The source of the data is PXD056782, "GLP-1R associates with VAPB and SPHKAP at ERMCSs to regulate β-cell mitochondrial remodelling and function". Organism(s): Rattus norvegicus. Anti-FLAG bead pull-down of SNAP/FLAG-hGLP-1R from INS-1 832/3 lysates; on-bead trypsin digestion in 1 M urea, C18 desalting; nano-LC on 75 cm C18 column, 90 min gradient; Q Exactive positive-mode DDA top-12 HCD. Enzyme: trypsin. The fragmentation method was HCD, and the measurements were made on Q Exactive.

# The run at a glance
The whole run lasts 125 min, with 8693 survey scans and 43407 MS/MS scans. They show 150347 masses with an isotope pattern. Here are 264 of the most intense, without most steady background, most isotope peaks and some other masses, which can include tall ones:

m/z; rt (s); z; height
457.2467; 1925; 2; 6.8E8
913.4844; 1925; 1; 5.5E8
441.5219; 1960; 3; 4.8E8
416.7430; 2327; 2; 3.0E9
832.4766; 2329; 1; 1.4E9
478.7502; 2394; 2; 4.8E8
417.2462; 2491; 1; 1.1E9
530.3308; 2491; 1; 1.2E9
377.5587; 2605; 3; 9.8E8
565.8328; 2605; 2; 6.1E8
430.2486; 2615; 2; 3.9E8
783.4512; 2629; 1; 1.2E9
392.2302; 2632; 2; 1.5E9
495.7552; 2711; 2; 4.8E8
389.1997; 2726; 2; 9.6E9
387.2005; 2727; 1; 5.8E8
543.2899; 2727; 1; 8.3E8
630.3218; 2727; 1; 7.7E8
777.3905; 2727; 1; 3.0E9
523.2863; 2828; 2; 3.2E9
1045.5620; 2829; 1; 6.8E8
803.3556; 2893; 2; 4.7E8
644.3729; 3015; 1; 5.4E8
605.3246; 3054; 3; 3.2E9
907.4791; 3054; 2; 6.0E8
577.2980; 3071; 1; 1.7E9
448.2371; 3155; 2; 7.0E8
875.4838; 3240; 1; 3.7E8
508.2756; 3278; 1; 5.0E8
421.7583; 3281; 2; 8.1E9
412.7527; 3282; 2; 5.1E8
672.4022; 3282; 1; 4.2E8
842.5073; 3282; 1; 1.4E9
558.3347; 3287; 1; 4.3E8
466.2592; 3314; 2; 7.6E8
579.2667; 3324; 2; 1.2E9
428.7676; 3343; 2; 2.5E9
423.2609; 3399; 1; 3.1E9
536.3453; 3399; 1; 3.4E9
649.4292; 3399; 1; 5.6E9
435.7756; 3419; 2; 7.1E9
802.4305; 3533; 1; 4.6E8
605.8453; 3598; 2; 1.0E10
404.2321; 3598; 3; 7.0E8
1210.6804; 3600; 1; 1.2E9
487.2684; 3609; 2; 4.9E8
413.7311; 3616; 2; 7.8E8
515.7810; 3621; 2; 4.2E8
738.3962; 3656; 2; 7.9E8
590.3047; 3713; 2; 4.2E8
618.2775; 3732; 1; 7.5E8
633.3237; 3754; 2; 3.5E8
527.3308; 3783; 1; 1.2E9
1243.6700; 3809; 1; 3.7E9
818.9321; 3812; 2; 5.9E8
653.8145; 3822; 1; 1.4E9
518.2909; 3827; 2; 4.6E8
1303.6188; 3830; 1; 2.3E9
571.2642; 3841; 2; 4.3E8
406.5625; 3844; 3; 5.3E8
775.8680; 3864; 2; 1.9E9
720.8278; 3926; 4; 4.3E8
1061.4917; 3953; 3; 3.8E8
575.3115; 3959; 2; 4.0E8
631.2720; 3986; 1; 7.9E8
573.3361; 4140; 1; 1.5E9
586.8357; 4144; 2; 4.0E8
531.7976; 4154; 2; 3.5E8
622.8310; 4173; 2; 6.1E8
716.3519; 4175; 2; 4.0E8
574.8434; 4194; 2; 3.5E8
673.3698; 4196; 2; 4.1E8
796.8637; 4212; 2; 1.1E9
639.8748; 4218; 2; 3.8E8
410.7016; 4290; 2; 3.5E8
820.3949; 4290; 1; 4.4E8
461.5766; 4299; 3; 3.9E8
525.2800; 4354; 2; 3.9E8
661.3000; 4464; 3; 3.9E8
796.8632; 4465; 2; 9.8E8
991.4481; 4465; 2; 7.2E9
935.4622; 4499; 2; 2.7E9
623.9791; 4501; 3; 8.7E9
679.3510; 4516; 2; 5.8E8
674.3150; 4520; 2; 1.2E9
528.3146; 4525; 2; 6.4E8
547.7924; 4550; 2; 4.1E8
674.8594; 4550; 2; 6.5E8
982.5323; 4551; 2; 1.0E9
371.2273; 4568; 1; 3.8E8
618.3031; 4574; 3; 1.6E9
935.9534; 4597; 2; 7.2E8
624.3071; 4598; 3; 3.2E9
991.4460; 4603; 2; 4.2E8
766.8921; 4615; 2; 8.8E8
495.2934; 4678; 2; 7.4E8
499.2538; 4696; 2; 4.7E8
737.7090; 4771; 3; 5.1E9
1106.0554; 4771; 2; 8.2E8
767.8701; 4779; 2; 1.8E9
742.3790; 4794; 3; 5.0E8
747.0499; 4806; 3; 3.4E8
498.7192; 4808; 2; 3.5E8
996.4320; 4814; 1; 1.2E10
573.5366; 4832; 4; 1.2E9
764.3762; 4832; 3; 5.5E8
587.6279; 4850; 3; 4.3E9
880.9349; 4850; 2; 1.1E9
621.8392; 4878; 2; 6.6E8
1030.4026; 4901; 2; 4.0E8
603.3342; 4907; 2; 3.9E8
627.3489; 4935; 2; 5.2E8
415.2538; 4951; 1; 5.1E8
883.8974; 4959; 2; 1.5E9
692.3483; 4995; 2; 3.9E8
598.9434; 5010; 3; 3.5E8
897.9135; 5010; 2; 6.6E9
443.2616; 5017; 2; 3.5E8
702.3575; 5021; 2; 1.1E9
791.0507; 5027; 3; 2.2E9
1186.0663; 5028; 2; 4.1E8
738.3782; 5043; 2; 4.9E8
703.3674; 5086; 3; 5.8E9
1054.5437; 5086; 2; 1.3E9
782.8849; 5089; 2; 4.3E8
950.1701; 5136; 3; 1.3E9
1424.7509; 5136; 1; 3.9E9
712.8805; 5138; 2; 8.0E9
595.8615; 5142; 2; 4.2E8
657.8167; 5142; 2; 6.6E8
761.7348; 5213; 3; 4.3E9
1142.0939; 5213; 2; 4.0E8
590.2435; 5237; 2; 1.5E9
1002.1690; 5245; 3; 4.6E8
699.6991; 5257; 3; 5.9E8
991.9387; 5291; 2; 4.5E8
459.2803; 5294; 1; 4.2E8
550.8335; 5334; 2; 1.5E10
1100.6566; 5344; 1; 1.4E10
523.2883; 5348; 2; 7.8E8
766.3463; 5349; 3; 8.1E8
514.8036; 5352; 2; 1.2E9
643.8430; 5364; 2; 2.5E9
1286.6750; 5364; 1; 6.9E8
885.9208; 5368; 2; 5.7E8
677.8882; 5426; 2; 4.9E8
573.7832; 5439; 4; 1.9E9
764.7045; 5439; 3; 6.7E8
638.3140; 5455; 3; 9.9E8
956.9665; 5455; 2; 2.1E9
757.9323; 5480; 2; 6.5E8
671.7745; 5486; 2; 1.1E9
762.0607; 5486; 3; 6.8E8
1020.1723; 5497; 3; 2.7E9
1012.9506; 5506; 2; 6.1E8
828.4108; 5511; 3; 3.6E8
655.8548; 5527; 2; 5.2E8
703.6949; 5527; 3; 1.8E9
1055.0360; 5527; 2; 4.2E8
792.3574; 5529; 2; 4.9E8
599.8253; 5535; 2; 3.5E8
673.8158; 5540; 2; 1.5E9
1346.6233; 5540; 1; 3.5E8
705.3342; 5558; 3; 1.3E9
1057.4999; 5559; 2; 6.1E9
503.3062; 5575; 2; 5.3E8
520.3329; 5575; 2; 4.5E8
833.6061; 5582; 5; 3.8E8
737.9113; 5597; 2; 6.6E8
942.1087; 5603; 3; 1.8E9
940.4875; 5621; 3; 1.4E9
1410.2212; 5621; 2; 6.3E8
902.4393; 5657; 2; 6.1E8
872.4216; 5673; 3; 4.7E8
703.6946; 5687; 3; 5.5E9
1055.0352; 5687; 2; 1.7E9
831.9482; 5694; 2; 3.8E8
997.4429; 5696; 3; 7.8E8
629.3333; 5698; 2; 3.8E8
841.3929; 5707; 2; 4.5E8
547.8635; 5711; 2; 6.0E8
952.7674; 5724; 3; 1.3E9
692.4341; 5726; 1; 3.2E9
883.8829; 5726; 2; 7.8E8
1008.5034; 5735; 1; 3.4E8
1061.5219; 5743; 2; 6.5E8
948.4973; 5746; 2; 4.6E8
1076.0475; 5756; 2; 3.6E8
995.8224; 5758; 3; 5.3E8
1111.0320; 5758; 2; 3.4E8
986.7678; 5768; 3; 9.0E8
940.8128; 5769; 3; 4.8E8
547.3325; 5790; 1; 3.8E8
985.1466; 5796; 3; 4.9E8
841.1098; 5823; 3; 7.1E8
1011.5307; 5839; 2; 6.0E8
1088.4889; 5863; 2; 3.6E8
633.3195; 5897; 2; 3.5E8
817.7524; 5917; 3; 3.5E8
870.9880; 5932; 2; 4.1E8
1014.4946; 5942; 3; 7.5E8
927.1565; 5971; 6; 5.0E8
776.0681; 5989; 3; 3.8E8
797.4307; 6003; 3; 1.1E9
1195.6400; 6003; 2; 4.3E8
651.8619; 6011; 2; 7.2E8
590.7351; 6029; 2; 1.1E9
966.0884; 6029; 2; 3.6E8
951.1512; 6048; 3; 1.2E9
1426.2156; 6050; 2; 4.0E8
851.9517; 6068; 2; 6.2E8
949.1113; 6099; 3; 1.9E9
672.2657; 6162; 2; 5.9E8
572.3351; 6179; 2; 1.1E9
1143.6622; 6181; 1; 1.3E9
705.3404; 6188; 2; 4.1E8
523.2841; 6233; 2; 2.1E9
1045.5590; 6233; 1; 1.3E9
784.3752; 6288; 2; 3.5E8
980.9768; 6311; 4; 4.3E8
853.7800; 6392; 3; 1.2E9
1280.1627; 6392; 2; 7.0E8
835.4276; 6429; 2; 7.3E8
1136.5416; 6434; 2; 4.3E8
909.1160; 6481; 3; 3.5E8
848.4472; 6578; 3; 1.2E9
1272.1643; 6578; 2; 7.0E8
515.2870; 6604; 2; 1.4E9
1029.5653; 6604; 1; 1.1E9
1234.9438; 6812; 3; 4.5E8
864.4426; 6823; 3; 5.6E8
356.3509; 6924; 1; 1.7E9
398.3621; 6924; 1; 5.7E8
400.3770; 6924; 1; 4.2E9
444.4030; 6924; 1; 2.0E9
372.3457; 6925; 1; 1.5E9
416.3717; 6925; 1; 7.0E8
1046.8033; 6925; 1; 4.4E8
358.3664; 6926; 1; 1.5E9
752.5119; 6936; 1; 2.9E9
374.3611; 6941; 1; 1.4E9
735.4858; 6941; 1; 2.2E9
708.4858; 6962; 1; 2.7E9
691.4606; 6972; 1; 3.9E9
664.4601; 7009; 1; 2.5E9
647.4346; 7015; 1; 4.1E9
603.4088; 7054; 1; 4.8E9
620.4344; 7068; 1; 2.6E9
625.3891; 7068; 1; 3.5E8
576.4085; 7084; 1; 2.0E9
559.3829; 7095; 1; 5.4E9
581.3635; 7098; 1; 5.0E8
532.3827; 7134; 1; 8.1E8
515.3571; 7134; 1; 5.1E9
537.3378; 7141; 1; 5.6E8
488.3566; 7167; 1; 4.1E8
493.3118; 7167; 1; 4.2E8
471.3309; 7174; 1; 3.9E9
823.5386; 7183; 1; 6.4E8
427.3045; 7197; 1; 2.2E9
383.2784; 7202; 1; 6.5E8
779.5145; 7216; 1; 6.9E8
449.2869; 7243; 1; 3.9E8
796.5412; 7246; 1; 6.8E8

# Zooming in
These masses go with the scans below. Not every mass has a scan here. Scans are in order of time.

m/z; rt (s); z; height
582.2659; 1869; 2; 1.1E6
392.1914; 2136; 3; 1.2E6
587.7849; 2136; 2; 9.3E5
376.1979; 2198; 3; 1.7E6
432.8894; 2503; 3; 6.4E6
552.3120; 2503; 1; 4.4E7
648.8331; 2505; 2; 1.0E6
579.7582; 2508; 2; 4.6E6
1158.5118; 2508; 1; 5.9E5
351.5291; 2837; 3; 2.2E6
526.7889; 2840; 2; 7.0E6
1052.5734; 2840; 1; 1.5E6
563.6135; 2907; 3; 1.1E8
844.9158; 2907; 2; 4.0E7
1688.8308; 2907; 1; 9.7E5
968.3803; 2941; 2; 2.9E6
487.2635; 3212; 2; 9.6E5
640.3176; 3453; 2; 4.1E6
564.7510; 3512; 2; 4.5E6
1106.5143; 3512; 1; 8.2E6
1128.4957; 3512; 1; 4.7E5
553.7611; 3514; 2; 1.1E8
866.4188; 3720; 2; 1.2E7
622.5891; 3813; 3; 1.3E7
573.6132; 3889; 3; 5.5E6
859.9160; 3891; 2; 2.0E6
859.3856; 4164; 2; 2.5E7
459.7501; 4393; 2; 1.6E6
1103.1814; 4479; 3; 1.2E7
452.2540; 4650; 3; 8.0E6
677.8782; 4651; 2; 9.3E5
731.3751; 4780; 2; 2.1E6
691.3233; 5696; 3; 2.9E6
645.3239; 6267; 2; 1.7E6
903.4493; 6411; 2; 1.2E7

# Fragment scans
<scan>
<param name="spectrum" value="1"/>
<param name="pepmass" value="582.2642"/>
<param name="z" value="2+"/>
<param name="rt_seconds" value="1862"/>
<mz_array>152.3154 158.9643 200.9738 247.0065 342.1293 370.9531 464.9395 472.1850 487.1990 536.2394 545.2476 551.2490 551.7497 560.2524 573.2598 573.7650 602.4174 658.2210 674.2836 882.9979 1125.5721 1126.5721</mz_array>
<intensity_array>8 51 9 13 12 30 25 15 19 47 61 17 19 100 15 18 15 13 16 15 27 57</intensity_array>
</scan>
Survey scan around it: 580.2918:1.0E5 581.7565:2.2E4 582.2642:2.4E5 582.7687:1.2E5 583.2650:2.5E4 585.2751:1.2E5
Peptide matches: no confident match

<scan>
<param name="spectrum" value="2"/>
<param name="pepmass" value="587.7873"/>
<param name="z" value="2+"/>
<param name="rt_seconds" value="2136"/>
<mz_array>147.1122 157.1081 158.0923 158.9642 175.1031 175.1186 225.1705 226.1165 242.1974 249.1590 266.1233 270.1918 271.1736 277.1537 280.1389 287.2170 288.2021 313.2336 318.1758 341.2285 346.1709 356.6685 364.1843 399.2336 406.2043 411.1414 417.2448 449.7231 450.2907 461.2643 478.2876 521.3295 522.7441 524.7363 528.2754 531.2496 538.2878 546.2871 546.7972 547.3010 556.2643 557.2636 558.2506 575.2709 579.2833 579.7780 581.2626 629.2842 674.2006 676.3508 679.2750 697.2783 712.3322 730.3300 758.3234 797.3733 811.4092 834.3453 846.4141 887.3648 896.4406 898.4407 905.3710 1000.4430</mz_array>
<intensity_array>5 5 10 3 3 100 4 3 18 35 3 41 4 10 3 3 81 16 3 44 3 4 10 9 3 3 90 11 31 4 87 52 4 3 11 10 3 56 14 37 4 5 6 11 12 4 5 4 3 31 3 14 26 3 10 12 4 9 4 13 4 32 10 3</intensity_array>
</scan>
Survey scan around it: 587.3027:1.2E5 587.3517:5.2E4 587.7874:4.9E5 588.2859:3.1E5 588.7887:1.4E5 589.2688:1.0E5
Peptide matches:
1) RLAHC(+47.98)EELR: highly likely
Fragment ions:
- 157.1081: y1-H2O
- 158.0923: y1-NH3
- 175.1186: y1
- 242.1974: a2
- 270.1918: b2
- 271.1736: y2-NH3
- 288.2021: y2
- 313.2336: a3
- 341.2285: b3
- 399.2336: y3-H2O
- 417.2448: y3
- 450.2907: a4
- 461.2643: b4-NH3
- 478.2876: b4
- 528.2754: y4-H2O
- 546.2871: y4
- 629.2842: b5
- 679.2750: y5-H2O
- 697.2783: y5
- 730.3300: a6
- 758.3234: b6
- 834.3453: y6
- 887.3648: b7
- 905.3710: y7
- 1000.4430: b8

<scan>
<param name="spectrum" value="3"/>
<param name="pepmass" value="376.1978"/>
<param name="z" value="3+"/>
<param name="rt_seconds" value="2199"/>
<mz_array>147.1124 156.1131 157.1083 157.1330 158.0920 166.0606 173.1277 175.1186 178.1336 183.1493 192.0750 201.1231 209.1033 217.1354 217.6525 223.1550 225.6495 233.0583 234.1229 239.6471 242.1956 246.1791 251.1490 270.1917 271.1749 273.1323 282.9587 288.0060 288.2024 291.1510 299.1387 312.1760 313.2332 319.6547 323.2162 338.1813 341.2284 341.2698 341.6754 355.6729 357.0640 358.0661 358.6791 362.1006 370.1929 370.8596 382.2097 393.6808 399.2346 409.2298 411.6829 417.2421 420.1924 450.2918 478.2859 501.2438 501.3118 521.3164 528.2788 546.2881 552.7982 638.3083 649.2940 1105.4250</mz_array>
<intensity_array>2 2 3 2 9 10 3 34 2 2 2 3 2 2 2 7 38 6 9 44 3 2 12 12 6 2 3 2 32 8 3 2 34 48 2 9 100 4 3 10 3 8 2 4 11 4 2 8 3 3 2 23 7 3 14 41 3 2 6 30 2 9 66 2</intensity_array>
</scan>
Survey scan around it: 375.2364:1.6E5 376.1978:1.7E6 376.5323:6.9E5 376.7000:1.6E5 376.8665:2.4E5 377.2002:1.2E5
Against scan 2, this peptide measures about 47.99 Da lighter. The peaks in common include that scan's b2, b3, b4, y1, y2, y3 and y4. Moved by the same mass: scan 2's y5 to 649.2940.
Peptide matches:
1) RLAHCEELR: almost certain
Fragment ions:
- 157.1083: y1-H2O
- 158.0920: y1-NH3
- 175.1186: y1
- 209.1033: int. AH
- 233.0583: int. CE
- 239.6471: b4^2
- 242.1956: a2
- 270.1917: b2
- 271.1749: y2-NH3
- 288.2024: y2
- 291.1510: b5^2
- 313.2332: a3
- 323.2162: b3-H2O
- 341.2284: b3
- 355.6729: b6^2
- 362.1006: int. CEE
- 370.1929: precursor-H2O^3
- 393.6808: y6^2
- 399.2346: y3-H2O
- 411.6829: b7-NH3^2
- 417.2421: y3
- 420.1924: b7^2
- 450.2918: a4
- 478.2859: b4
- 528.2788: y4-H2O
- 546.2881: y4
- 649.2940: y5

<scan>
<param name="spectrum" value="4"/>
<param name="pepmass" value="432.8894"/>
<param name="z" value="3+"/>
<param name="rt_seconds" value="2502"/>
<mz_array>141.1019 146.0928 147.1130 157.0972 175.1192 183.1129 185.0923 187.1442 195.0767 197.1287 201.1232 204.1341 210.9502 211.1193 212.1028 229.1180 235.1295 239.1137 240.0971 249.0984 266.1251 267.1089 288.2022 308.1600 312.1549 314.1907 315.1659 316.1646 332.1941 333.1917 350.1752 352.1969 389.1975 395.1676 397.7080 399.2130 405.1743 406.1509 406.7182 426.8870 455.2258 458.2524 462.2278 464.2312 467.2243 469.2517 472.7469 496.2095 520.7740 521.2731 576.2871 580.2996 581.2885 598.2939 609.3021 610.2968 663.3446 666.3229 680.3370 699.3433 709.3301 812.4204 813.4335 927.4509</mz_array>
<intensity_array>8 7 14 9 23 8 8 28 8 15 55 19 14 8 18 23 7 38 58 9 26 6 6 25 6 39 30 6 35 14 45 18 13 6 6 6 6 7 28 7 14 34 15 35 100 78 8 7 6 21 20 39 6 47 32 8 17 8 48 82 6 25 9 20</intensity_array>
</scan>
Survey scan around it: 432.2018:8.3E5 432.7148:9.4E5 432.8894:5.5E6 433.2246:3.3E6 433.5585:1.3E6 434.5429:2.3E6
Peptide matches:
1) QQLDLTEHQGK: almost certain
Fragment ions:
- 147.1130: y1
- 201.1232: int. LD-CO
- 204.1341: y2
- 229.1180: int. LD
- 235.1295: y4^2
- 239.1137: b2-H2O
- 240.0971: b2-NH3
- 249.0984: int. EH-H2O
- 266.1251: int. HQ
- 267.1089: int. EH
- 315.1659: y3-NH3
- 332.1941: y3
- 350.1752: y6^2
- 352.1969: b3-H2O
- 395.1676: int. EHQ
- 397.7080: y7-H2O^2
- 406.7182: y7^2
- 426.8870: precursor-H2O^3
- 455.2258: y8-H2O^2
- 464.2312: y8^2
- 467.2243: b4-H2O
- 469.2517: y4
- 520.7740: y9^2
- 576.2871: y10-NH3^2
- 581.2885: b5-NH3
- 598.2939: y5
- 699.3433: y6
- 812.4204: y7
- 927.4509: y8

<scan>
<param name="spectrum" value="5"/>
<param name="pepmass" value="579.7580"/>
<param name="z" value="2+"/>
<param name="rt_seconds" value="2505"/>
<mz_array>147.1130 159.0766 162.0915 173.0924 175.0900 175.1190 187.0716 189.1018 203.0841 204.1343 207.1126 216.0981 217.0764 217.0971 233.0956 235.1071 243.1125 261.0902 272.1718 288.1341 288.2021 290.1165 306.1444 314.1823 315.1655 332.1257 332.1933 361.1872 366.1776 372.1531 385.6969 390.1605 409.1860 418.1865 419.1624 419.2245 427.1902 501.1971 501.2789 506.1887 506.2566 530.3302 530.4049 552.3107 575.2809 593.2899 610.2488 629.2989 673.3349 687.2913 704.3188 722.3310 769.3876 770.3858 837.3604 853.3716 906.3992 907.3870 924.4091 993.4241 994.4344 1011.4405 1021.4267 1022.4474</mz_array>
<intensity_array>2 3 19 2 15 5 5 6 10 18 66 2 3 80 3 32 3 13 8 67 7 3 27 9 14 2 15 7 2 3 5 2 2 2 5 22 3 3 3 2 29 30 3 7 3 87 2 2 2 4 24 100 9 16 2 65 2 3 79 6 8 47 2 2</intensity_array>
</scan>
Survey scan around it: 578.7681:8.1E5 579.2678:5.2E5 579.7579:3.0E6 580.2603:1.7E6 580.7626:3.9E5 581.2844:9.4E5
Peptide matches:
1) FSAMESSSQGK: almost certain
Fragment ions:
- 147.1130: y1
- 159.0766: int. SA
- 175.0900: int. AM-CO
- 203.0841: int. AM
- 204.1343: y2
- 207.1126: a2
- 216.0981: int. SQ
- 217.0971: b2-H2O
- 233.0956: int. ME-CO
- 235.1071: b2
- 261.0902: int. ME
- 288.1341: b3-H2O
- 290.1165: int. SAM
- 306.1444: b3
- 314.1823: y3-H2O
- 315.1655: y3-NH3
- 332.1257: int. AME
- 332.1933: y3
- 390.1605: int. SSSQ
- 418.1865: y8-H2O^2
- 419.1624: int. SAME
- 419.2245: y4
- 427.1902: y8^2
- 506.2566: y5
- 575.2809: y6-H2O
- 593.2899: y6
- 704.3188: y7-H2O
- 722.3310: y7
- 853.3716: y8
- 906.3992: y9-H2O
- 907.3870: y9-NH3
- 924.4091: y9
- 993.4241: y10-H2O
- 1011.4405: y10

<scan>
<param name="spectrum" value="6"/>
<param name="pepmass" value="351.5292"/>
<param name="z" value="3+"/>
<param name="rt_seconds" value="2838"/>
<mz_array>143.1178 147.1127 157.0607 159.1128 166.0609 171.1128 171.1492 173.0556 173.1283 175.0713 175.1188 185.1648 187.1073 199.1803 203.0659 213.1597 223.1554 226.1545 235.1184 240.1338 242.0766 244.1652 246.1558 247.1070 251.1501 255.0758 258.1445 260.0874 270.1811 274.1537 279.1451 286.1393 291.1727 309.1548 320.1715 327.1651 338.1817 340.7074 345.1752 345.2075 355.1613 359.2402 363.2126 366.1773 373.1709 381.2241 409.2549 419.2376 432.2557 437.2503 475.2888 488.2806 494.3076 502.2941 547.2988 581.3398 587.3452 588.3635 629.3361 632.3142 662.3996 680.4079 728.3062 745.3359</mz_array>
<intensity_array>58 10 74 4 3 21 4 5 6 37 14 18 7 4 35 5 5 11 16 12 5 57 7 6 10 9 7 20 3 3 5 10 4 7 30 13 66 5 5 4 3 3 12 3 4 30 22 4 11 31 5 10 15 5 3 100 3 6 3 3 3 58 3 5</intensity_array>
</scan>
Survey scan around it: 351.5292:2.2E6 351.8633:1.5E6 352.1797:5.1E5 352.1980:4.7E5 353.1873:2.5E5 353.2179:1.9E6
Peptide matches:
1) SDGLVSIHPK: almost certain
Fragment ions:
- 147.1127: y1
- 175.0713: a2
- 203.0659: b2
- 226.1545: y2-H2O
- 242.0766: b3-H2O
- 244.1652: y2
- 260.0874: b3
- 270.1811: int. GLV
- 286.1393: int. DGL
- 291.1727: y5^2
- 320.1715: int. SIH-H2O
- 338.1817: int. SIH
- 340.7074: y6^2
- 345.1752: a4
- 355.1613: b4-H2O
- 363.2126: y3-H2O
- 373.1709: b4
- 381.2241: y3
- 437.2503: int. VSIH
- 494.3076: y4
- 581.3398: y5
- 662.3996: y6-H2O
- 680.4079: y6

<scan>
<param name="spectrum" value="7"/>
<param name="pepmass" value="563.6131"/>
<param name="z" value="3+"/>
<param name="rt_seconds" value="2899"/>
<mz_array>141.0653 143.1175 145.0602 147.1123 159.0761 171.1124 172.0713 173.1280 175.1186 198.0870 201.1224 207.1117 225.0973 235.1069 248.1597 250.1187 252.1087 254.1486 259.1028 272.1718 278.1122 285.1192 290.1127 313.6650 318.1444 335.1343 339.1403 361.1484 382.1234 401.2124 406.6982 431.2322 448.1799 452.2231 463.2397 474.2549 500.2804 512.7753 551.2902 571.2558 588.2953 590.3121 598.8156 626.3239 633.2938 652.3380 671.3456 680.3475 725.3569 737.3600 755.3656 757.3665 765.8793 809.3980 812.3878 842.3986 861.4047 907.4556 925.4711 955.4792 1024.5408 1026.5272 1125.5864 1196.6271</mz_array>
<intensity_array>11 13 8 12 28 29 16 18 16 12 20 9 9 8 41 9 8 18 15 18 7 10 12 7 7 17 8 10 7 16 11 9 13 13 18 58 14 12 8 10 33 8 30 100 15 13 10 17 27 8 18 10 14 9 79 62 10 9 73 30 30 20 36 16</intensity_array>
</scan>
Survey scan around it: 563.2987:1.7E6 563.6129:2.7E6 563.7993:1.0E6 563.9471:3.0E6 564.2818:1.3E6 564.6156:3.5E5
Peptide matches:
1) ASGNYATVISHNPETK: almost certain
Fragment ions:
- 141.0653: b2-H2O
- 145.0602: int. SG
- 147.1123: y1
- 159.0761: b2
- 172.0713: int. GN
- 173.1280: int. TV-CO
- 198.0870: b3-H2O
- 201.1224: int. TV
- 207.1117: int. YA-CO
- 225.0973: int. SH
- 235.1069: int. YA
- 248.1597: y2
- 250.1187: int. NY-CO
- 252.1087: int. HN
- 259.1028: int. SGN
- 278.1122: int. NY
- 335.1343: int. GNY
- 339.1403: int. SHN
- 406.6982: y7^2
- 452.2231: int. ISHN
- 463.2397: y8^2
- 474.2549: y4
- 512.7753: y9^2
- 588.2953: y5
- 598.8156: y11^2
- 671.3456: y12-H2O^2
- 680.3475: y12^2
- 725.3569: y6
- 757.3665: y14-NH3^2
- 765.8793: y14^2
- 809.3980: y15^2
- 812.3878: y7
- 907.4556: y8-H2O
- 925.4711: y8
- 1024.5408: y9
- 1125.5864: y10
- 1196.6271: y11

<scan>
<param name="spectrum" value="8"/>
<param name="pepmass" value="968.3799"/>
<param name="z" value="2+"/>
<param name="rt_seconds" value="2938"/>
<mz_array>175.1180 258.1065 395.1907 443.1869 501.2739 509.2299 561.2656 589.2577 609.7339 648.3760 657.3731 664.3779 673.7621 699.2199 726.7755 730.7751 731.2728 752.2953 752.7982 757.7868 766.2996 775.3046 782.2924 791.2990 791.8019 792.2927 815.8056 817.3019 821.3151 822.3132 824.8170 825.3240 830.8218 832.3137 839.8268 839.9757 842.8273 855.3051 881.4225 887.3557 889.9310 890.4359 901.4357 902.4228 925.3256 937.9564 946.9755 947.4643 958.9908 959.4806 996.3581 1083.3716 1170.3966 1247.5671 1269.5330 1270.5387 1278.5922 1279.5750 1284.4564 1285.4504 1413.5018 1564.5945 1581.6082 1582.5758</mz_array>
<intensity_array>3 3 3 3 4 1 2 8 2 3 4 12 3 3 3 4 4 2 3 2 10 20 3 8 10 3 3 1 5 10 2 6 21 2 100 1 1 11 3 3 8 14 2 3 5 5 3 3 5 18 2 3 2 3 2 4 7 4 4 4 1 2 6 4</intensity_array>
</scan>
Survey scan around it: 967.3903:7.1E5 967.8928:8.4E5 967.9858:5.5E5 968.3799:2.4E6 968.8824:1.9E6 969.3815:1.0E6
Peptide matches:
1) AADPPAENSSAPEAEQGGAE with a calcium ion in place of two protons (+37.947 Da) (unlocalised): about even
Fragment ions:
- 258.1065: b3
- 699.2199: y7
- 925.3256: y9
- 996.3581: y10
- 1083.3716: y11
- 1170.3966: y12
- 1284.4564: y13
- 1285.4504: y13 iso1
- 1413.5018: y14
- 1564.5945: y16-NH3
- 1581.6082: y16

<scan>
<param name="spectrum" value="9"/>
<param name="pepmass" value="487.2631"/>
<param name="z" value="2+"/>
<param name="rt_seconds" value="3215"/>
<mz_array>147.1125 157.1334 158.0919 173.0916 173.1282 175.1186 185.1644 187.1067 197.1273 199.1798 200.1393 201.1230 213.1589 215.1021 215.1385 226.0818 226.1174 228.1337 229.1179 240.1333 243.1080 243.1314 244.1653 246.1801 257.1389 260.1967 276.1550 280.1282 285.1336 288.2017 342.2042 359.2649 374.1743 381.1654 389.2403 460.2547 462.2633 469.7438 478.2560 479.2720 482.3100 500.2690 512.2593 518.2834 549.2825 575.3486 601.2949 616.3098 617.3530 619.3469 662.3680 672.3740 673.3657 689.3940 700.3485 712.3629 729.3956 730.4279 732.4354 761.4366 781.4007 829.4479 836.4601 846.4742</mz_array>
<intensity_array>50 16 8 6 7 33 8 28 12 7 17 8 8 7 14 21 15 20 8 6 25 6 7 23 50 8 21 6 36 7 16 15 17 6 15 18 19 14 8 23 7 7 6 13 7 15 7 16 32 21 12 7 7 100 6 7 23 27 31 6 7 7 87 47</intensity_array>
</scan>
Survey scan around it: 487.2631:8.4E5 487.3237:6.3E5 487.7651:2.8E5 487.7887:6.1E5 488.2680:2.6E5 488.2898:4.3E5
Peptide matches:
1) HFNLLSSR: almost certain
Fragment ions:
- 158.0919: y1-NH3
- 175.1186: y1
- 257.1389: a2
- 285.1336: b2
- 381.1654: b3-H2O
- 462.2633: y4
- 478.2560: precursor-H2O^2
- 512.2593: b4
- 575.3486: y5
- 689.3940: y6
- 781.4007: b7-H2O
- 836.4601: y7

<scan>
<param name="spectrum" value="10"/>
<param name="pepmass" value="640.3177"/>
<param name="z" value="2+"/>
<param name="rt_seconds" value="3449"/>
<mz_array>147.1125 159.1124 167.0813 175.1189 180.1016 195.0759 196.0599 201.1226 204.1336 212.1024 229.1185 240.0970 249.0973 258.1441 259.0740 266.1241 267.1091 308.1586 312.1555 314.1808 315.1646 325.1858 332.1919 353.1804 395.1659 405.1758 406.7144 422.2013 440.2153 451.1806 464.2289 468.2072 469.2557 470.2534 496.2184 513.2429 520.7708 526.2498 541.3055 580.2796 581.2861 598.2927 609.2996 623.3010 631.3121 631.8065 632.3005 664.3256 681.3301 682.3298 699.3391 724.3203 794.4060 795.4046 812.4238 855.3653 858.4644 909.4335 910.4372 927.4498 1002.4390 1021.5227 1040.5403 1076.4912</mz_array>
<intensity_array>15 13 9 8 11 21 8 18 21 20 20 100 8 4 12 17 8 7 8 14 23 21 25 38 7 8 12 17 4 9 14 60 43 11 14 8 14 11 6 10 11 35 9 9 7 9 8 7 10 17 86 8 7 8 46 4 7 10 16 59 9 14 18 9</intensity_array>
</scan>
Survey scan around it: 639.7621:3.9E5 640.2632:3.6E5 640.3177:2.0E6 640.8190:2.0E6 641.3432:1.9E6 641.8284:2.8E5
Against scan 4, this peptide measures about 17.03 Da lighter. Shared peaks include scan 4's y3, y5, y6, y7, y7^2, y8, y8^2 and y9^2.
Peptide matches:
1) (-17.03)-QQLDLTEHQGK: almost certain
Fragment ions:
- 147.1125: y1
- 201.1226: int. LD-CO
- 204.1336: y2
- 212.1024: a2
- 229.1185: int. LD
- 240.0970: b2
- 249.0973: int. EH-H2O
- 266.1241: int. HQ
- 267.1091: int. EH
- 314.1808: y3-H2O
- 315.1646: y3-NH3
- 325.1858: a3
- 332.1919: y3
- 353.1804: b3
- 395.1659: int. EHQ
- 406.7144: y7^2
- 440.2153: a4
- 451.1806: b4-NH3
- 464.2289: y8^2
- 468.2072: b4
- 520.7708: y9^2
- 580.2796: y5-H2O
- 581.2861: b5
- 598.2927: y5
- 631.3121: precursor-H2O^2
- 631.8065: precursor-NH3^2
- 664.3256: b6-H2O
- 681.3301: y6-H2O
- 699.3391: y6
- 794.4060: y7-H2O
- 795.4046: y7-NH3
- 812.4238: y7
- 909.4335: y8-H2O
- 927.4498: y8
- 1040.5403: y9
- 1076.4912: b9

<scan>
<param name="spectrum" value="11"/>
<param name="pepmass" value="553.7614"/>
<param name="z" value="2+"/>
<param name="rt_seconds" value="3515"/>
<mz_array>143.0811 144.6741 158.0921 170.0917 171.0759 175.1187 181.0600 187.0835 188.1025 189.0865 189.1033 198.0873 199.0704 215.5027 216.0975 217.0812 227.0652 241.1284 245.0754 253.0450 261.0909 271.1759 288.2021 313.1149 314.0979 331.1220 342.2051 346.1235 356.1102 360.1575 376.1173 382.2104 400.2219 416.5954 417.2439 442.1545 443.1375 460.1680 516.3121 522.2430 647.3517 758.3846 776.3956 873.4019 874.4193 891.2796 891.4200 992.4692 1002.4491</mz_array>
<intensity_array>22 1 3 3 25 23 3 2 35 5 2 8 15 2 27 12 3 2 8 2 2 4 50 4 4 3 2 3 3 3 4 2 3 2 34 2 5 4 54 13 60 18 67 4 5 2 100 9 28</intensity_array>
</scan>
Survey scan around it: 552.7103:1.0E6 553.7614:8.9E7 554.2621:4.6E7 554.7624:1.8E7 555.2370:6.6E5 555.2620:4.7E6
Peptide matches:
1) NTDEMVELR: almost certain
Fragment ions:
- 158.0921: y1-NH3
- 175.1187: y1
- 188.1025: a2
- 189.0865: int. TD-CO
- 198.0873: b2-H2O
- 199.0704: b2-NH3
- 216.0975: b2
- 217.0812: int. TD
- 227.0652: int. DE-H2O
- 245.0754: int. DE
- 261.0909: int. EM
- 271.1759: y2-NH3
- 288.2021: y2
- 313.1149: b3-H2O
- 314.0979: b3-NH3
- 331.1220: b3
- 346.1235: int. TDE
- 360.1575: int. EMV
- 376.1173: int. DEM
- 400.2219: y3-NH3
- 417.2439: y3
- 442.1545: b4-H2O
- 443.1375: b4-NH3
- 460.1680: b4
- 516.3121: y4
- 647.3517: y5
- 758.3846: y6-H2O
- 776.3956: y6
- 891.4200: y7
- 992.4692: y8

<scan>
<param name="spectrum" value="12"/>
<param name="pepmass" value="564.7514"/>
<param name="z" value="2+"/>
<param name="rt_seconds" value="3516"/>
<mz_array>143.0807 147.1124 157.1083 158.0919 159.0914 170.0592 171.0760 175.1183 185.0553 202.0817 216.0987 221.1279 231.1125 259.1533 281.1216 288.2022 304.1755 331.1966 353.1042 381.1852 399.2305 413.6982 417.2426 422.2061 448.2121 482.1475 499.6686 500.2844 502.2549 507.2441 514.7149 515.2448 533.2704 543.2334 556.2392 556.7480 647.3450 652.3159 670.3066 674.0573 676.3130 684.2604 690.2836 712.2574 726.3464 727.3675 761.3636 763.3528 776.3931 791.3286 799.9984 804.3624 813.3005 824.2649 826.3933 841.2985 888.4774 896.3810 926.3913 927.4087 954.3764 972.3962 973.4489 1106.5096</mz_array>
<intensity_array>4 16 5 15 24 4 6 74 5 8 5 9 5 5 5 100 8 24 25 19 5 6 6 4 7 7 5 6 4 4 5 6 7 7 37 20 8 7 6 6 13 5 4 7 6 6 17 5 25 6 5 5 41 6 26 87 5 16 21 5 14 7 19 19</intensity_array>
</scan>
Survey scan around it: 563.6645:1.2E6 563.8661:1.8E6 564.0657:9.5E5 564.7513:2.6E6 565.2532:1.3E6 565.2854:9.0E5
Compared with scan 11, the neutral mass is about 21.98 Da heavier. Recurring here: scan 11's b2, y1, y2, y3, y5 and y6. Shifted by that mass: scan 11's b3 to 353.1042, b4 to 482.1475.
Peptide matches:
1) NTDEMVELR with a sodium ion in place of a proton (+21.982 Da) (unlocalised): highly likely
Fragment ions:
- 157.1083: y1-H2O
- 158.0919: y1-NH3
- 175.1183: y1
- 216.0987: b2
- 288.2022: y2
- 353.1042: b3
- 399.2305: y3-H2O
- 417.2426: y3
- 482.1475: b4
- 556.2392: precursor-NH3^2
- 647.3450: y5
- 684.2604: a6
- 712.2574: b6
- 776.3931: y6
- 813.3005: a7
- 824.2649: b7-NH3
- 841.2985: b7
- 896.3810: y7-NH3
- 926.3913: a8
- 954.3764: b8

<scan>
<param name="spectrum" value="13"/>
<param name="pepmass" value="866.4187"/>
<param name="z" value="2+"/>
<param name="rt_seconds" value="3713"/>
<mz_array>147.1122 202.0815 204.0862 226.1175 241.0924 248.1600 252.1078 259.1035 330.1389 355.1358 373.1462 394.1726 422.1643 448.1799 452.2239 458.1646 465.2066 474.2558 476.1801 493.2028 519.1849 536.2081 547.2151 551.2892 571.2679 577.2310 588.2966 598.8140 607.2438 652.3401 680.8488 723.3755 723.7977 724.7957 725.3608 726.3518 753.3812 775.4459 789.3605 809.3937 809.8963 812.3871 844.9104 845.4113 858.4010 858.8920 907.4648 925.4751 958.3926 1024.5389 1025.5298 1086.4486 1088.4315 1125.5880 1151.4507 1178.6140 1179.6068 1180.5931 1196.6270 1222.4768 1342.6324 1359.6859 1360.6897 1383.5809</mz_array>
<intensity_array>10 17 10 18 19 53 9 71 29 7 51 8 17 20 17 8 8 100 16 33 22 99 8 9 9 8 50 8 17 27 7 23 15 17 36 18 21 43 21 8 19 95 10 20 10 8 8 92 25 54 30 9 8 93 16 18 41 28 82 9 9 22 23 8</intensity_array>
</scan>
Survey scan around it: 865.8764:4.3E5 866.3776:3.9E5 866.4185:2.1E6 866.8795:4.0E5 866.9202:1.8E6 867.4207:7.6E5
Compared with scan 7, the neutral mass is about 43.01 Da heavier. The peaks in common include scan 7's y6, y7, y8, y9, y10, y11, y11^2 and y15^2. Shifted by that mass: that scan's b2 to 202.0815.
Peptide matches:
1) (+43.01)-ASGNYATVISHNPETK: highly likely
Fragment ions:
- 147.1122: y1
- 202.0815: b2
- 241.0924: b3-H2O
- 248.1600: y2
- 252.1078: int. HN
- 259.1035: b3
- 355.1358: b4-H2O
- 373.1462: b4
- 422.1643: int. SGNY
- 452.2239: int. ISHN
- 474.2558: y4
- 519.1849: b5-NH3
- 536.2081: b5
- 571.2679: y5-NH3
- 588.2966: y5
- 598.8140: y11^2
- 607.2438: b6
- 725.3608: y6
- 809.3937: y15^2
- 812.3871: y7
- 907.4648: y8-H2O
- 925.4751: y8
- 1024.5389: y9
- 1125.5880: y10
- 1178.6140: y11-H2O
- 1179.6068: y11-NH3
- 1196.6270: y11
- 1359.6859: y12
- 1360.6897: y12 iso1

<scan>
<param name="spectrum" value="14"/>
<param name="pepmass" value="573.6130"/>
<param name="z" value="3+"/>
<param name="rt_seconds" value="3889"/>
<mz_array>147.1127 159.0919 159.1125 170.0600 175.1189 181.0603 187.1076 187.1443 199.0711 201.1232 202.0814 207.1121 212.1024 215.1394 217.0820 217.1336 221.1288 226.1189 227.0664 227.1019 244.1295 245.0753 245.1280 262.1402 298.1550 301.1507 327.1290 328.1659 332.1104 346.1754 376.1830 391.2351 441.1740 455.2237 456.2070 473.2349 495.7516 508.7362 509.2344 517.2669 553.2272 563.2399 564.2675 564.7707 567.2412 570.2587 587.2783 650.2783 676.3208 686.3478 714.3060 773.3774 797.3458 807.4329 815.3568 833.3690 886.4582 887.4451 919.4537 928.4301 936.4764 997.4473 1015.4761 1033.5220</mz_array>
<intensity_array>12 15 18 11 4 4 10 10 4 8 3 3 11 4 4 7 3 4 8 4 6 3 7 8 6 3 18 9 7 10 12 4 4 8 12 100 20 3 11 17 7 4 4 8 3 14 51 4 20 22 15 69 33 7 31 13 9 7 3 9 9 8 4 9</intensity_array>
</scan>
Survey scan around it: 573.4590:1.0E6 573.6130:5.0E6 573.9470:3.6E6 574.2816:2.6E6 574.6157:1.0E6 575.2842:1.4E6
Peptide matches:
1) EDDKPFTISVNPNDK: almost certain
Fragment ions:
- 147.1127: y1
- 159.1125: int. SV-CO
- 187.1076: int. SV
- 187.1443: int. TI-CO
- 201.1232: int. IS
- 212.1024: int. NP
- 215.1394: int. TI
- 217.0820: a2
- 217.1336: int. PF-CO
- 227.0664: b2-H2O
- 244.1295: y2-H2O
- 245.0753: b2
- 245.1280: int. PF
- 262.1402: y2
- 301.1507: int. SVN
- 327.1290: int. PND
- 328.1659: int. PFT-H2O
- 332.1104: a3
- 346.1754: int. PFT
- 376.1830: y3
- 441.1740: int. NPND
- 455.2237: y4-H2O
- 456.2070: y4-NH3
- 473.2349: y4
- 508.7362: b9-NH3^2
- 567.2412: b5-H2O
- 570.2587: y5-NH3
- 587.2783: y5
- 686.3478: y6
- 714.3060: b6-H2O
- 773.3774: y7
- 815.3568: b7-H2O
- 833.3690: b7
- 886.4582: y8
- 928.4301: b8-H2O
- 1015.4761: b9-H2O

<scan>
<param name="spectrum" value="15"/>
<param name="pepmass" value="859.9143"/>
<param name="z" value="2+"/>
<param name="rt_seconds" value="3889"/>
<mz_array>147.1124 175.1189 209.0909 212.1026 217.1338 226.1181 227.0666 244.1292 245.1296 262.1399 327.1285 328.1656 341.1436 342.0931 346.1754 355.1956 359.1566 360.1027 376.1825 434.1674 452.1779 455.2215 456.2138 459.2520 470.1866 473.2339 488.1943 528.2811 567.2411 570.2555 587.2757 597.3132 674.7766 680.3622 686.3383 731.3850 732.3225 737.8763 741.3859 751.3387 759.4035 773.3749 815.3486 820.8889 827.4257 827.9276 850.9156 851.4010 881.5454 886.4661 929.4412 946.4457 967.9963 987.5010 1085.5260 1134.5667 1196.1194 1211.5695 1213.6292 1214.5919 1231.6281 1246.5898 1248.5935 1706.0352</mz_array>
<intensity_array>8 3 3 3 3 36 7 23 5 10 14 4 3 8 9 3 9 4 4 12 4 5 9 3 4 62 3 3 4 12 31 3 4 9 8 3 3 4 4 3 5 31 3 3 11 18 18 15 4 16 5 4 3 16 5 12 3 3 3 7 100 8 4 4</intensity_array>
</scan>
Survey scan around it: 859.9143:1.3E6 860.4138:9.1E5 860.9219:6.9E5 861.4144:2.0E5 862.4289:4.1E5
The same neutral mass as scan 14, at another charge and at about the same time. The peaks in common include scan 14's y1, y2, y3, y4, y5, y6, y7 and y8.
Peptide matches:
1) EDDKPFTISVNPNDK: almost certain
Fragment ions:
- 147.1124: y1
- 212.1026: int. NP
- 217.1338: int. PF-CO
- 227.0666: b2-H2O
- 244.1292: y2-H2O
- 245.1296: int. PF
- 262.1399: y2
- 327.1285: int. PND
- 328.1656: int. PFT-H2O
- 342.0931: b3-H2O
- 346.1754: int. PFT
- 359.1566: y3-NH3
- 360.1027: b3
- 376.1825: y3
- 455.2215: y4-H2O
- 456.2138: y4-NH3
- 470.1866: b4-H2O
- 473.2339: y4
- 488.1943: b4
- 567.2411: b5-H2O
- 570.2555: y5-NH3
- 587.2757: y5
- 680.3622: y12^2
- 686.3383: y6
- 732.3225: b6
- 737.8763: y13^2
- 773.3749: y7
- 815.3486: b7-H2O
- 850.9156: precursor-H2O^2
- 851.4010: precursor-NH3^2
- 886.4661: y8
- 946.4457: b8
- 987.5010: y9
- 1134.5667: y10
- 1213.6292: y11-H2O
- 1214.5919: y11-NH3
- 1231.6281: y11
- 1246.5898: b11

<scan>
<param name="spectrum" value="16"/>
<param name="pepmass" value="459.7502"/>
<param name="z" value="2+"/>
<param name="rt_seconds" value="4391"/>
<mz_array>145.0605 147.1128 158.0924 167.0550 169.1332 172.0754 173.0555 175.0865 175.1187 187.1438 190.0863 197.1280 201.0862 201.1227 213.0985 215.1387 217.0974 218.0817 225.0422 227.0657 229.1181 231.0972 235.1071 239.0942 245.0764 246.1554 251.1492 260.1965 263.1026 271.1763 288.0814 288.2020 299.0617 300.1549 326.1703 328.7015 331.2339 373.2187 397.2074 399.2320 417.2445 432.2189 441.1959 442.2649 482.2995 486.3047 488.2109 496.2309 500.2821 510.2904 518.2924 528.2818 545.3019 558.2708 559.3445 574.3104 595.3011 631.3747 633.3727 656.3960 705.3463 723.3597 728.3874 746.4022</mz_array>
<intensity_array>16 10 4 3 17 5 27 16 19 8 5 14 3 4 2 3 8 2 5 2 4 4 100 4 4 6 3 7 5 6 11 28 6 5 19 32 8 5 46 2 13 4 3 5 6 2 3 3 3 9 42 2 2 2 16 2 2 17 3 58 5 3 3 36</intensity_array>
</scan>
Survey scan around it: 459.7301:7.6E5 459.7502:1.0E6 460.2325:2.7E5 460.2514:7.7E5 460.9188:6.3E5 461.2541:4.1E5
Peptide matches:
1) DFPVEAIK: highly likely
Fragment ions:
- 147.1128: y1
- 235.1071: a2
- 260.1965: y2
- 263.1026: b2
- 300.1549: int. VEA
- 326.1703: int. PVE
- 328.7015: y6^2
- 331.2339: y3
- 397.2074: int. PVEA
- 442.2649: y4-H2O
- 510.2904: int. PVEAI
- 559.3445: y5
- 656.3960: y6

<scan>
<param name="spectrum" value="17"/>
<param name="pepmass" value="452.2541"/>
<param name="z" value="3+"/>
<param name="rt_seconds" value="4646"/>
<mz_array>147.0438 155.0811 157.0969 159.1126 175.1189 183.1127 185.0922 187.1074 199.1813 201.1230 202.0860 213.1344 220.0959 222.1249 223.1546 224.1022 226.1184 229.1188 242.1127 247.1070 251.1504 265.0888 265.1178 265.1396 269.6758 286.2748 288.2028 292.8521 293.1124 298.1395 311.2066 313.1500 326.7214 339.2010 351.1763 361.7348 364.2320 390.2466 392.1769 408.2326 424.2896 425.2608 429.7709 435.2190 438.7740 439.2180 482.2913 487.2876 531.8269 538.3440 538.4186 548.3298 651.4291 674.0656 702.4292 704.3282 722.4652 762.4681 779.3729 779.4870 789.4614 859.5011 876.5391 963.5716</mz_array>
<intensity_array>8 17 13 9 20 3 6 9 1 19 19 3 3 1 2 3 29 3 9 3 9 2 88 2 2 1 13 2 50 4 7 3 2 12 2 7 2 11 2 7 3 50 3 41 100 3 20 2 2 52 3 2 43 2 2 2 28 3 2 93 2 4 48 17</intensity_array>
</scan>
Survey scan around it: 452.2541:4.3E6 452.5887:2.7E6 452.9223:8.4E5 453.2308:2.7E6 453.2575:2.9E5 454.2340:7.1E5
Peptide matches:
1) YEVSPGALLHLR: almost certain
Fragment ions:
- 155.0811: int. PG
- 157.0969: int. SP-CO
- 159.1126: int. VS-CO
- 175.1189: y1
- 185.0922: int. SP
- 187.1074: int. VS
- 201.1230: int. EV-CO
- 213.1344: y3^2
- 223.1546: int. LH-CO
- 224.1022: int. SPG-H2O
- 226.1184: int. PGA
- 229.1188: int. EV
- 242.1127: int. SPG
- 251.1504: int. LH
- 265.1178: a2
- 269.6758: y4^2
- 288.2028: y2
- 293.1124: b2
- 313.1500: int. SPGA
- 339.2010: int. PGAL
- 361.7348: y6^2
- 364.2320: int. LLH
- 390.2466: y7^2
- 392.1769: b3
- 408.2326: y3-NH3
- 425.2608: y3
- 438.7740: y8^2
- 482.2913: y9^2
- 531.8269: y10^2
- 538.3440: y4
- 651.4291: y5
- 704.3282: b7
- 722.4652: y6
- 762.4681: y7-NH3
- 779.4870: y7
- 876.5391: y8
- 963.5716: y9

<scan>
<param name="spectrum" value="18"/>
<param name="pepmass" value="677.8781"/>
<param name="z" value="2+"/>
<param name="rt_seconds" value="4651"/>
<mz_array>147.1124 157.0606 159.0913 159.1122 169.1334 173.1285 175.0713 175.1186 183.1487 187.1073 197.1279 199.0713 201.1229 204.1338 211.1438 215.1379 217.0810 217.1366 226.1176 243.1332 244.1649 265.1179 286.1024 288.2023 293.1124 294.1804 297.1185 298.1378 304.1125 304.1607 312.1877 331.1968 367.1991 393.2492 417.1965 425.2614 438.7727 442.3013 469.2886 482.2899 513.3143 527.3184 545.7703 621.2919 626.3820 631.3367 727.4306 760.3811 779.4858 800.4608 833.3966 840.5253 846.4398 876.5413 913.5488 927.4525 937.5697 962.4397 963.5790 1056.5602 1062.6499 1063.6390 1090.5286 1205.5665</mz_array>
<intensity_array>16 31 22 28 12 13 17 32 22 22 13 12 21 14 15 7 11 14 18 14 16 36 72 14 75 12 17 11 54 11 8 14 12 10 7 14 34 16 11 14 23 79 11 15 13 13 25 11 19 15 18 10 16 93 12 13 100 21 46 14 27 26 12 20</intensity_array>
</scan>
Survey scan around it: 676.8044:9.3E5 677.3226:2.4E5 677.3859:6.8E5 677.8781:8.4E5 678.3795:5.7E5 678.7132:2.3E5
Same neutral mass as scan 17, in a different charge state and at about the same time. The peaks in common include that scan's y1, y2, y3, y7, y8, y8^2, y9 and y9^2.
Peptide matches:
1) YEVSPGALLHLR: almost certain
Fragment ions:
- 175.1186: y1
- 226.1176: int. PGA
- 265.1179: a2
- 288.2023: y2
- 293.1124: b2
- 425.2614: y3
- 438.7727: y8^2
- 482.2899: y9^2
- 779.4858: y7
- 876.5413: y8
- 963.5790: y9
- 1062.6499: y10

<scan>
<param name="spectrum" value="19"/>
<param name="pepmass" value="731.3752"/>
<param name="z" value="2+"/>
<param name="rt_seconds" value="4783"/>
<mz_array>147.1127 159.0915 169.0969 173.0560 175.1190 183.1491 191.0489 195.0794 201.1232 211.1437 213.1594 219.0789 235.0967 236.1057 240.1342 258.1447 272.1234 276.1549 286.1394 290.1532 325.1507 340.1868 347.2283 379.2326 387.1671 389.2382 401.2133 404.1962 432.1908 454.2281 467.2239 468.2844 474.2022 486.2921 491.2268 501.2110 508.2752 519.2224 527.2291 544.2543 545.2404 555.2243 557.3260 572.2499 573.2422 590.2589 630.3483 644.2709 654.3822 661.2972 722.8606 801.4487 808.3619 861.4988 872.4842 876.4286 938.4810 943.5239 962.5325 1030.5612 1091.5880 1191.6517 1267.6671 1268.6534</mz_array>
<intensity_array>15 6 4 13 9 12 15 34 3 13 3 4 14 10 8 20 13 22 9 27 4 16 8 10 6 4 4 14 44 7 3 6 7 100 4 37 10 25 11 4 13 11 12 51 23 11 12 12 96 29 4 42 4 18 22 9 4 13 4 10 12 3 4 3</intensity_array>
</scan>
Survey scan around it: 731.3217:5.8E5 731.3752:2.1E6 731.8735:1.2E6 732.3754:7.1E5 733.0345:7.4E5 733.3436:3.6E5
Peptide matches:
1) CKVN(+0.98)SGAFPAPIEK: highly likely
Fragment ions:
- 147.1127: y1
- 169.0969: int. PA
- 183.1491: int. PI-CO
- 211.1437: int. PI
- 258.1447: y2-H2O
- 276.1549: y2
- 340.1868: int. PIE
- 379.2326: int. PAPI
- 389.2382: y3
- 468.2844: y4-H2O
- 486.2921: y4
- 508.2752: int. PAPIE
- 557.3260: y5
- 572.2499: b6-H2O
- 590.2589: b6
- 644.2709: b7-NH3
- 654.3822: y6
- 661.2972: b7
- 722.8606: precursor-NH3^2
- 801.4487: y7
- 808.3619: b8
- 872.4842: y8

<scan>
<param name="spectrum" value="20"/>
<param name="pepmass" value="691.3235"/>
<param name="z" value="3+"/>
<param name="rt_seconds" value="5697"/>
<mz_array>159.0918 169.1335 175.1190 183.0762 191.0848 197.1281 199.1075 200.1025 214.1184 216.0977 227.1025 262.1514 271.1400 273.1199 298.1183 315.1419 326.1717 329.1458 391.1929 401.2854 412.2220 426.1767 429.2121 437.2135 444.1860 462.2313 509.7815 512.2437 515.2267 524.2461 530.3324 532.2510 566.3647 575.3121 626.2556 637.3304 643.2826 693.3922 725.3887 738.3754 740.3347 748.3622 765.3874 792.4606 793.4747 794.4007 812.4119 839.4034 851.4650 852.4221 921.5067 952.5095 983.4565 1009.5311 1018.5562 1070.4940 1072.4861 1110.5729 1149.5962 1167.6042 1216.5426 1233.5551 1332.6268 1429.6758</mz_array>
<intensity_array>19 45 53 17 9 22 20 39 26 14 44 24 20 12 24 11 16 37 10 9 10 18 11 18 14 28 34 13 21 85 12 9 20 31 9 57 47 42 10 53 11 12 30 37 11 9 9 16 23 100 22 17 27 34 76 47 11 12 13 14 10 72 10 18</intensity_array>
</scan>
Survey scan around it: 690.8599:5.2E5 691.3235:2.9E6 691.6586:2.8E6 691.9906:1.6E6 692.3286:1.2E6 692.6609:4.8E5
Peptide matches:
1) AQEWQPVYSMSQLSFDR: almost certain
Fragment ions:
- 159.0918: W immonium
- 169.1335: int. PV-CO
- 175.1190: y1
- 183.0762: b2-NH3
- 197.1281: int. PV
- 200.1025: b2
- 216.0977: int. SQ
- 273.1199: y2-NH3
- 315.1419: int. WQ
- 329.1458: b3
- 426.1767: int. QEW-H2O
- 437.2135: y3
- 444.1860: int. QEW
- 515.2267: b4
- 524.2461: y4
- 626.2556: b5-NH3
- 637.3304: y5
- 643.2826: b5
- 740.3347: b6
- 748.3622: y6-NH3
- 765.3874: y6
- 839.4034: b7
- 852.4221: y7
- 983.4565: y8
- 1070.4940: y9
- 1233.5551: y10
- 1332.6268: y11
- 1429.6758: y12

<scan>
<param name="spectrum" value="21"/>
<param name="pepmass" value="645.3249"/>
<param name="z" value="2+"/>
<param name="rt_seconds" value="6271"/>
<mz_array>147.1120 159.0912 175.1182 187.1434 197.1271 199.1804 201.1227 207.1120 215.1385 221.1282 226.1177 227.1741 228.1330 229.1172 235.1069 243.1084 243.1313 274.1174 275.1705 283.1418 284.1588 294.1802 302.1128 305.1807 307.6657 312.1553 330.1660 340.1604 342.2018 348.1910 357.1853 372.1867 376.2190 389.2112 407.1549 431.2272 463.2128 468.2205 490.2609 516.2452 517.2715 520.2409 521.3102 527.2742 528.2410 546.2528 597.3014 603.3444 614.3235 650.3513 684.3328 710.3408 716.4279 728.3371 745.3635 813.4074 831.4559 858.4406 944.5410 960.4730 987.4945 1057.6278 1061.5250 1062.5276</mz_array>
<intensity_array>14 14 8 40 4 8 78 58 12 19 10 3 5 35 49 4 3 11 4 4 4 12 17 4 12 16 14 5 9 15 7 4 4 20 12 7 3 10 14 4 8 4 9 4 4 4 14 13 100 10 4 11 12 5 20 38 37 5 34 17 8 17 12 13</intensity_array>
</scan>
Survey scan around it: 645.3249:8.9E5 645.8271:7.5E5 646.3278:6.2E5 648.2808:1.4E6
Peptide matches:
1) DLTFYENLFK: almost certain
Fragment ions:
- 147.1120: y1
- 201.1227: a2
- 229.1172: b2
- 294.1802: y2
- 312.1553: b3-H2O
- 330.1660: b3
- 407.1549: int. YEN
- 520.2409: int. YENL
- 521.3102: y4
- 650.3513: y5
- 813.4074: y6
- 960.4730: y7
- 1061.5250: y8
- 1062.5276: y8 iso1

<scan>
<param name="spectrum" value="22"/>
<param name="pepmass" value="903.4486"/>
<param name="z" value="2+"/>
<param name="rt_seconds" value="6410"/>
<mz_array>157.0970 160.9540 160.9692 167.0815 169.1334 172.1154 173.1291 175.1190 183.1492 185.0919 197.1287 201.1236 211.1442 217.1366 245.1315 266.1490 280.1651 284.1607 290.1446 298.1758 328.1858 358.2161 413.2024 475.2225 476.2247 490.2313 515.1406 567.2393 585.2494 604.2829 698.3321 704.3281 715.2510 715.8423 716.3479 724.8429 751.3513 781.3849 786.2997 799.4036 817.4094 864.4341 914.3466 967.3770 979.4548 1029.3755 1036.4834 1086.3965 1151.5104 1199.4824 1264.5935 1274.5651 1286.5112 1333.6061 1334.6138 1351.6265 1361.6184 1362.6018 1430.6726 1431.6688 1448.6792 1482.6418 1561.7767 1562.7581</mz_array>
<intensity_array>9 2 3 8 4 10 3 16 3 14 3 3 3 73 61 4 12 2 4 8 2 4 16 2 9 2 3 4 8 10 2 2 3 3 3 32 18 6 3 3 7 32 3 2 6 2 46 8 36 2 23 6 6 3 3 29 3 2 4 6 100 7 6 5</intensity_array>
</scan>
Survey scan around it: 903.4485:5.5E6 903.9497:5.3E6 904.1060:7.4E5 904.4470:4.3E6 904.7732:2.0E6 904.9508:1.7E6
Peptide matches:
1) MIIPSLDGDLFQWDR: almost certain
Fragment ions:
- 157.0970: int. PS-CO
- 167.0815: int. PS-H2O
- 173.1291: int. SL-CO
- 175.1190: y1
- 183.1492: int. IP-CO
- 185.0919: int. PS
- 201.1236: int. SL
- 211.1442: int. IP
- 217.1366: a2
- 245.1315: b2
- 280.1651: int. IPS-H2O
- 290.1446: y2
- 298.1758: int. IPS
- 358.2161: b3
- 413.2024: int. PSLD
- 476.2247: y3
- 490.2313: y7^2
- 585.2494: int. PSLDGD
- 604.2829: y4
- 715.8423: y12-H2O^2
- 716.3479: y12-H2O^2 iso1
- 724.8429: y12^2
- 751.3513: y5
- 781.3849: y13^2
- 864.4341: y6
- 979.4548: y7
- 1036.4834: y8
- 1151.5104: y9
- 1264.5935: y10
- 1333.6061: y11-H2O
- 1334.6138: y11-H2O iso1
- 1351.6265: y11
- 1430.6726: y12-H2O
- 1431.6688: y12-H2O iso1
- 1448.6792: y12

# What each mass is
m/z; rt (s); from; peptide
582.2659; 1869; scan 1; unlabelled
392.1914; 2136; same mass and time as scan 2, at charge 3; RLAHC(+47.98)EELR
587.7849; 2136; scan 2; RLAHC(+47.98)EELR
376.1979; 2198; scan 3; RLAHCEELR
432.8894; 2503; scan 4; QQLDLTEHQGK
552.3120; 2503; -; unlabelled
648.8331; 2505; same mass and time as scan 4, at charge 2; QQLDLTEHQGK
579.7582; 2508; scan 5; FSAMESSSQGK
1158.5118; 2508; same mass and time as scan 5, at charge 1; FSAMESSSQGK
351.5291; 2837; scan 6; SDGLVSIHPK
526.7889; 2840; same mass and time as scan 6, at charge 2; SDGLVSIHPK
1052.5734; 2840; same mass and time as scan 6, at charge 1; SDGLVSIHPK
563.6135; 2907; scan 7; ASGNYATVISHNPETK
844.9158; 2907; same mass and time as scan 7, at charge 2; ASGNYATVISHNPETK
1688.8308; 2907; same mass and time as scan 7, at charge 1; ASGNYATVISHNPETK
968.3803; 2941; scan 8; AADPPAENSSAPEAEQGGAE with a calcium ion in place of two protons (+37.947 Da); the site is not settled (only a guess)
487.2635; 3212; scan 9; HFNLLSSR
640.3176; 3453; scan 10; (-17.03)-QQLDLTEHQGK
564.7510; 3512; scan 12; NTDEMVELR with a sodium ion in place of a proton (+21.982 Da); the site is not settled
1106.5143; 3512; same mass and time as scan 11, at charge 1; NTDEMVELR
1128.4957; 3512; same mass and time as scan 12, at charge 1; NTDEMVELR + a sodium ion in place of a proton (+21.982 Da) (site open)
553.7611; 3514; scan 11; NTDEMVELR
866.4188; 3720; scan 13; (+43.01)-ASGNYATVISHNPETK
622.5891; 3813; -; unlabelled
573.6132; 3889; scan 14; EDDKPFTISVNPNDK
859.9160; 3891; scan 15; EDDKPFTISVNPNDK
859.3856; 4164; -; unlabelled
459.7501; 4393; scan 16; DFPVEAIK
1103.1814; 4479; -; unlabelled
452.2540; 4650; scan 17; YEVSPGALLHLR
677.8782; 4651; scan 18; YEVSPGALLHLR
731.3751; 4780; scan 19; CKVN(+0.98)SGAFPAPIEK
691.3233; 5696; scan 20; AQEWQPVYSMSQLSFDR
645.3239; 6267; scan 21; DLTFYENLFK
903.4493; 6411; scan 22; MIIPSLDGDLFQWDR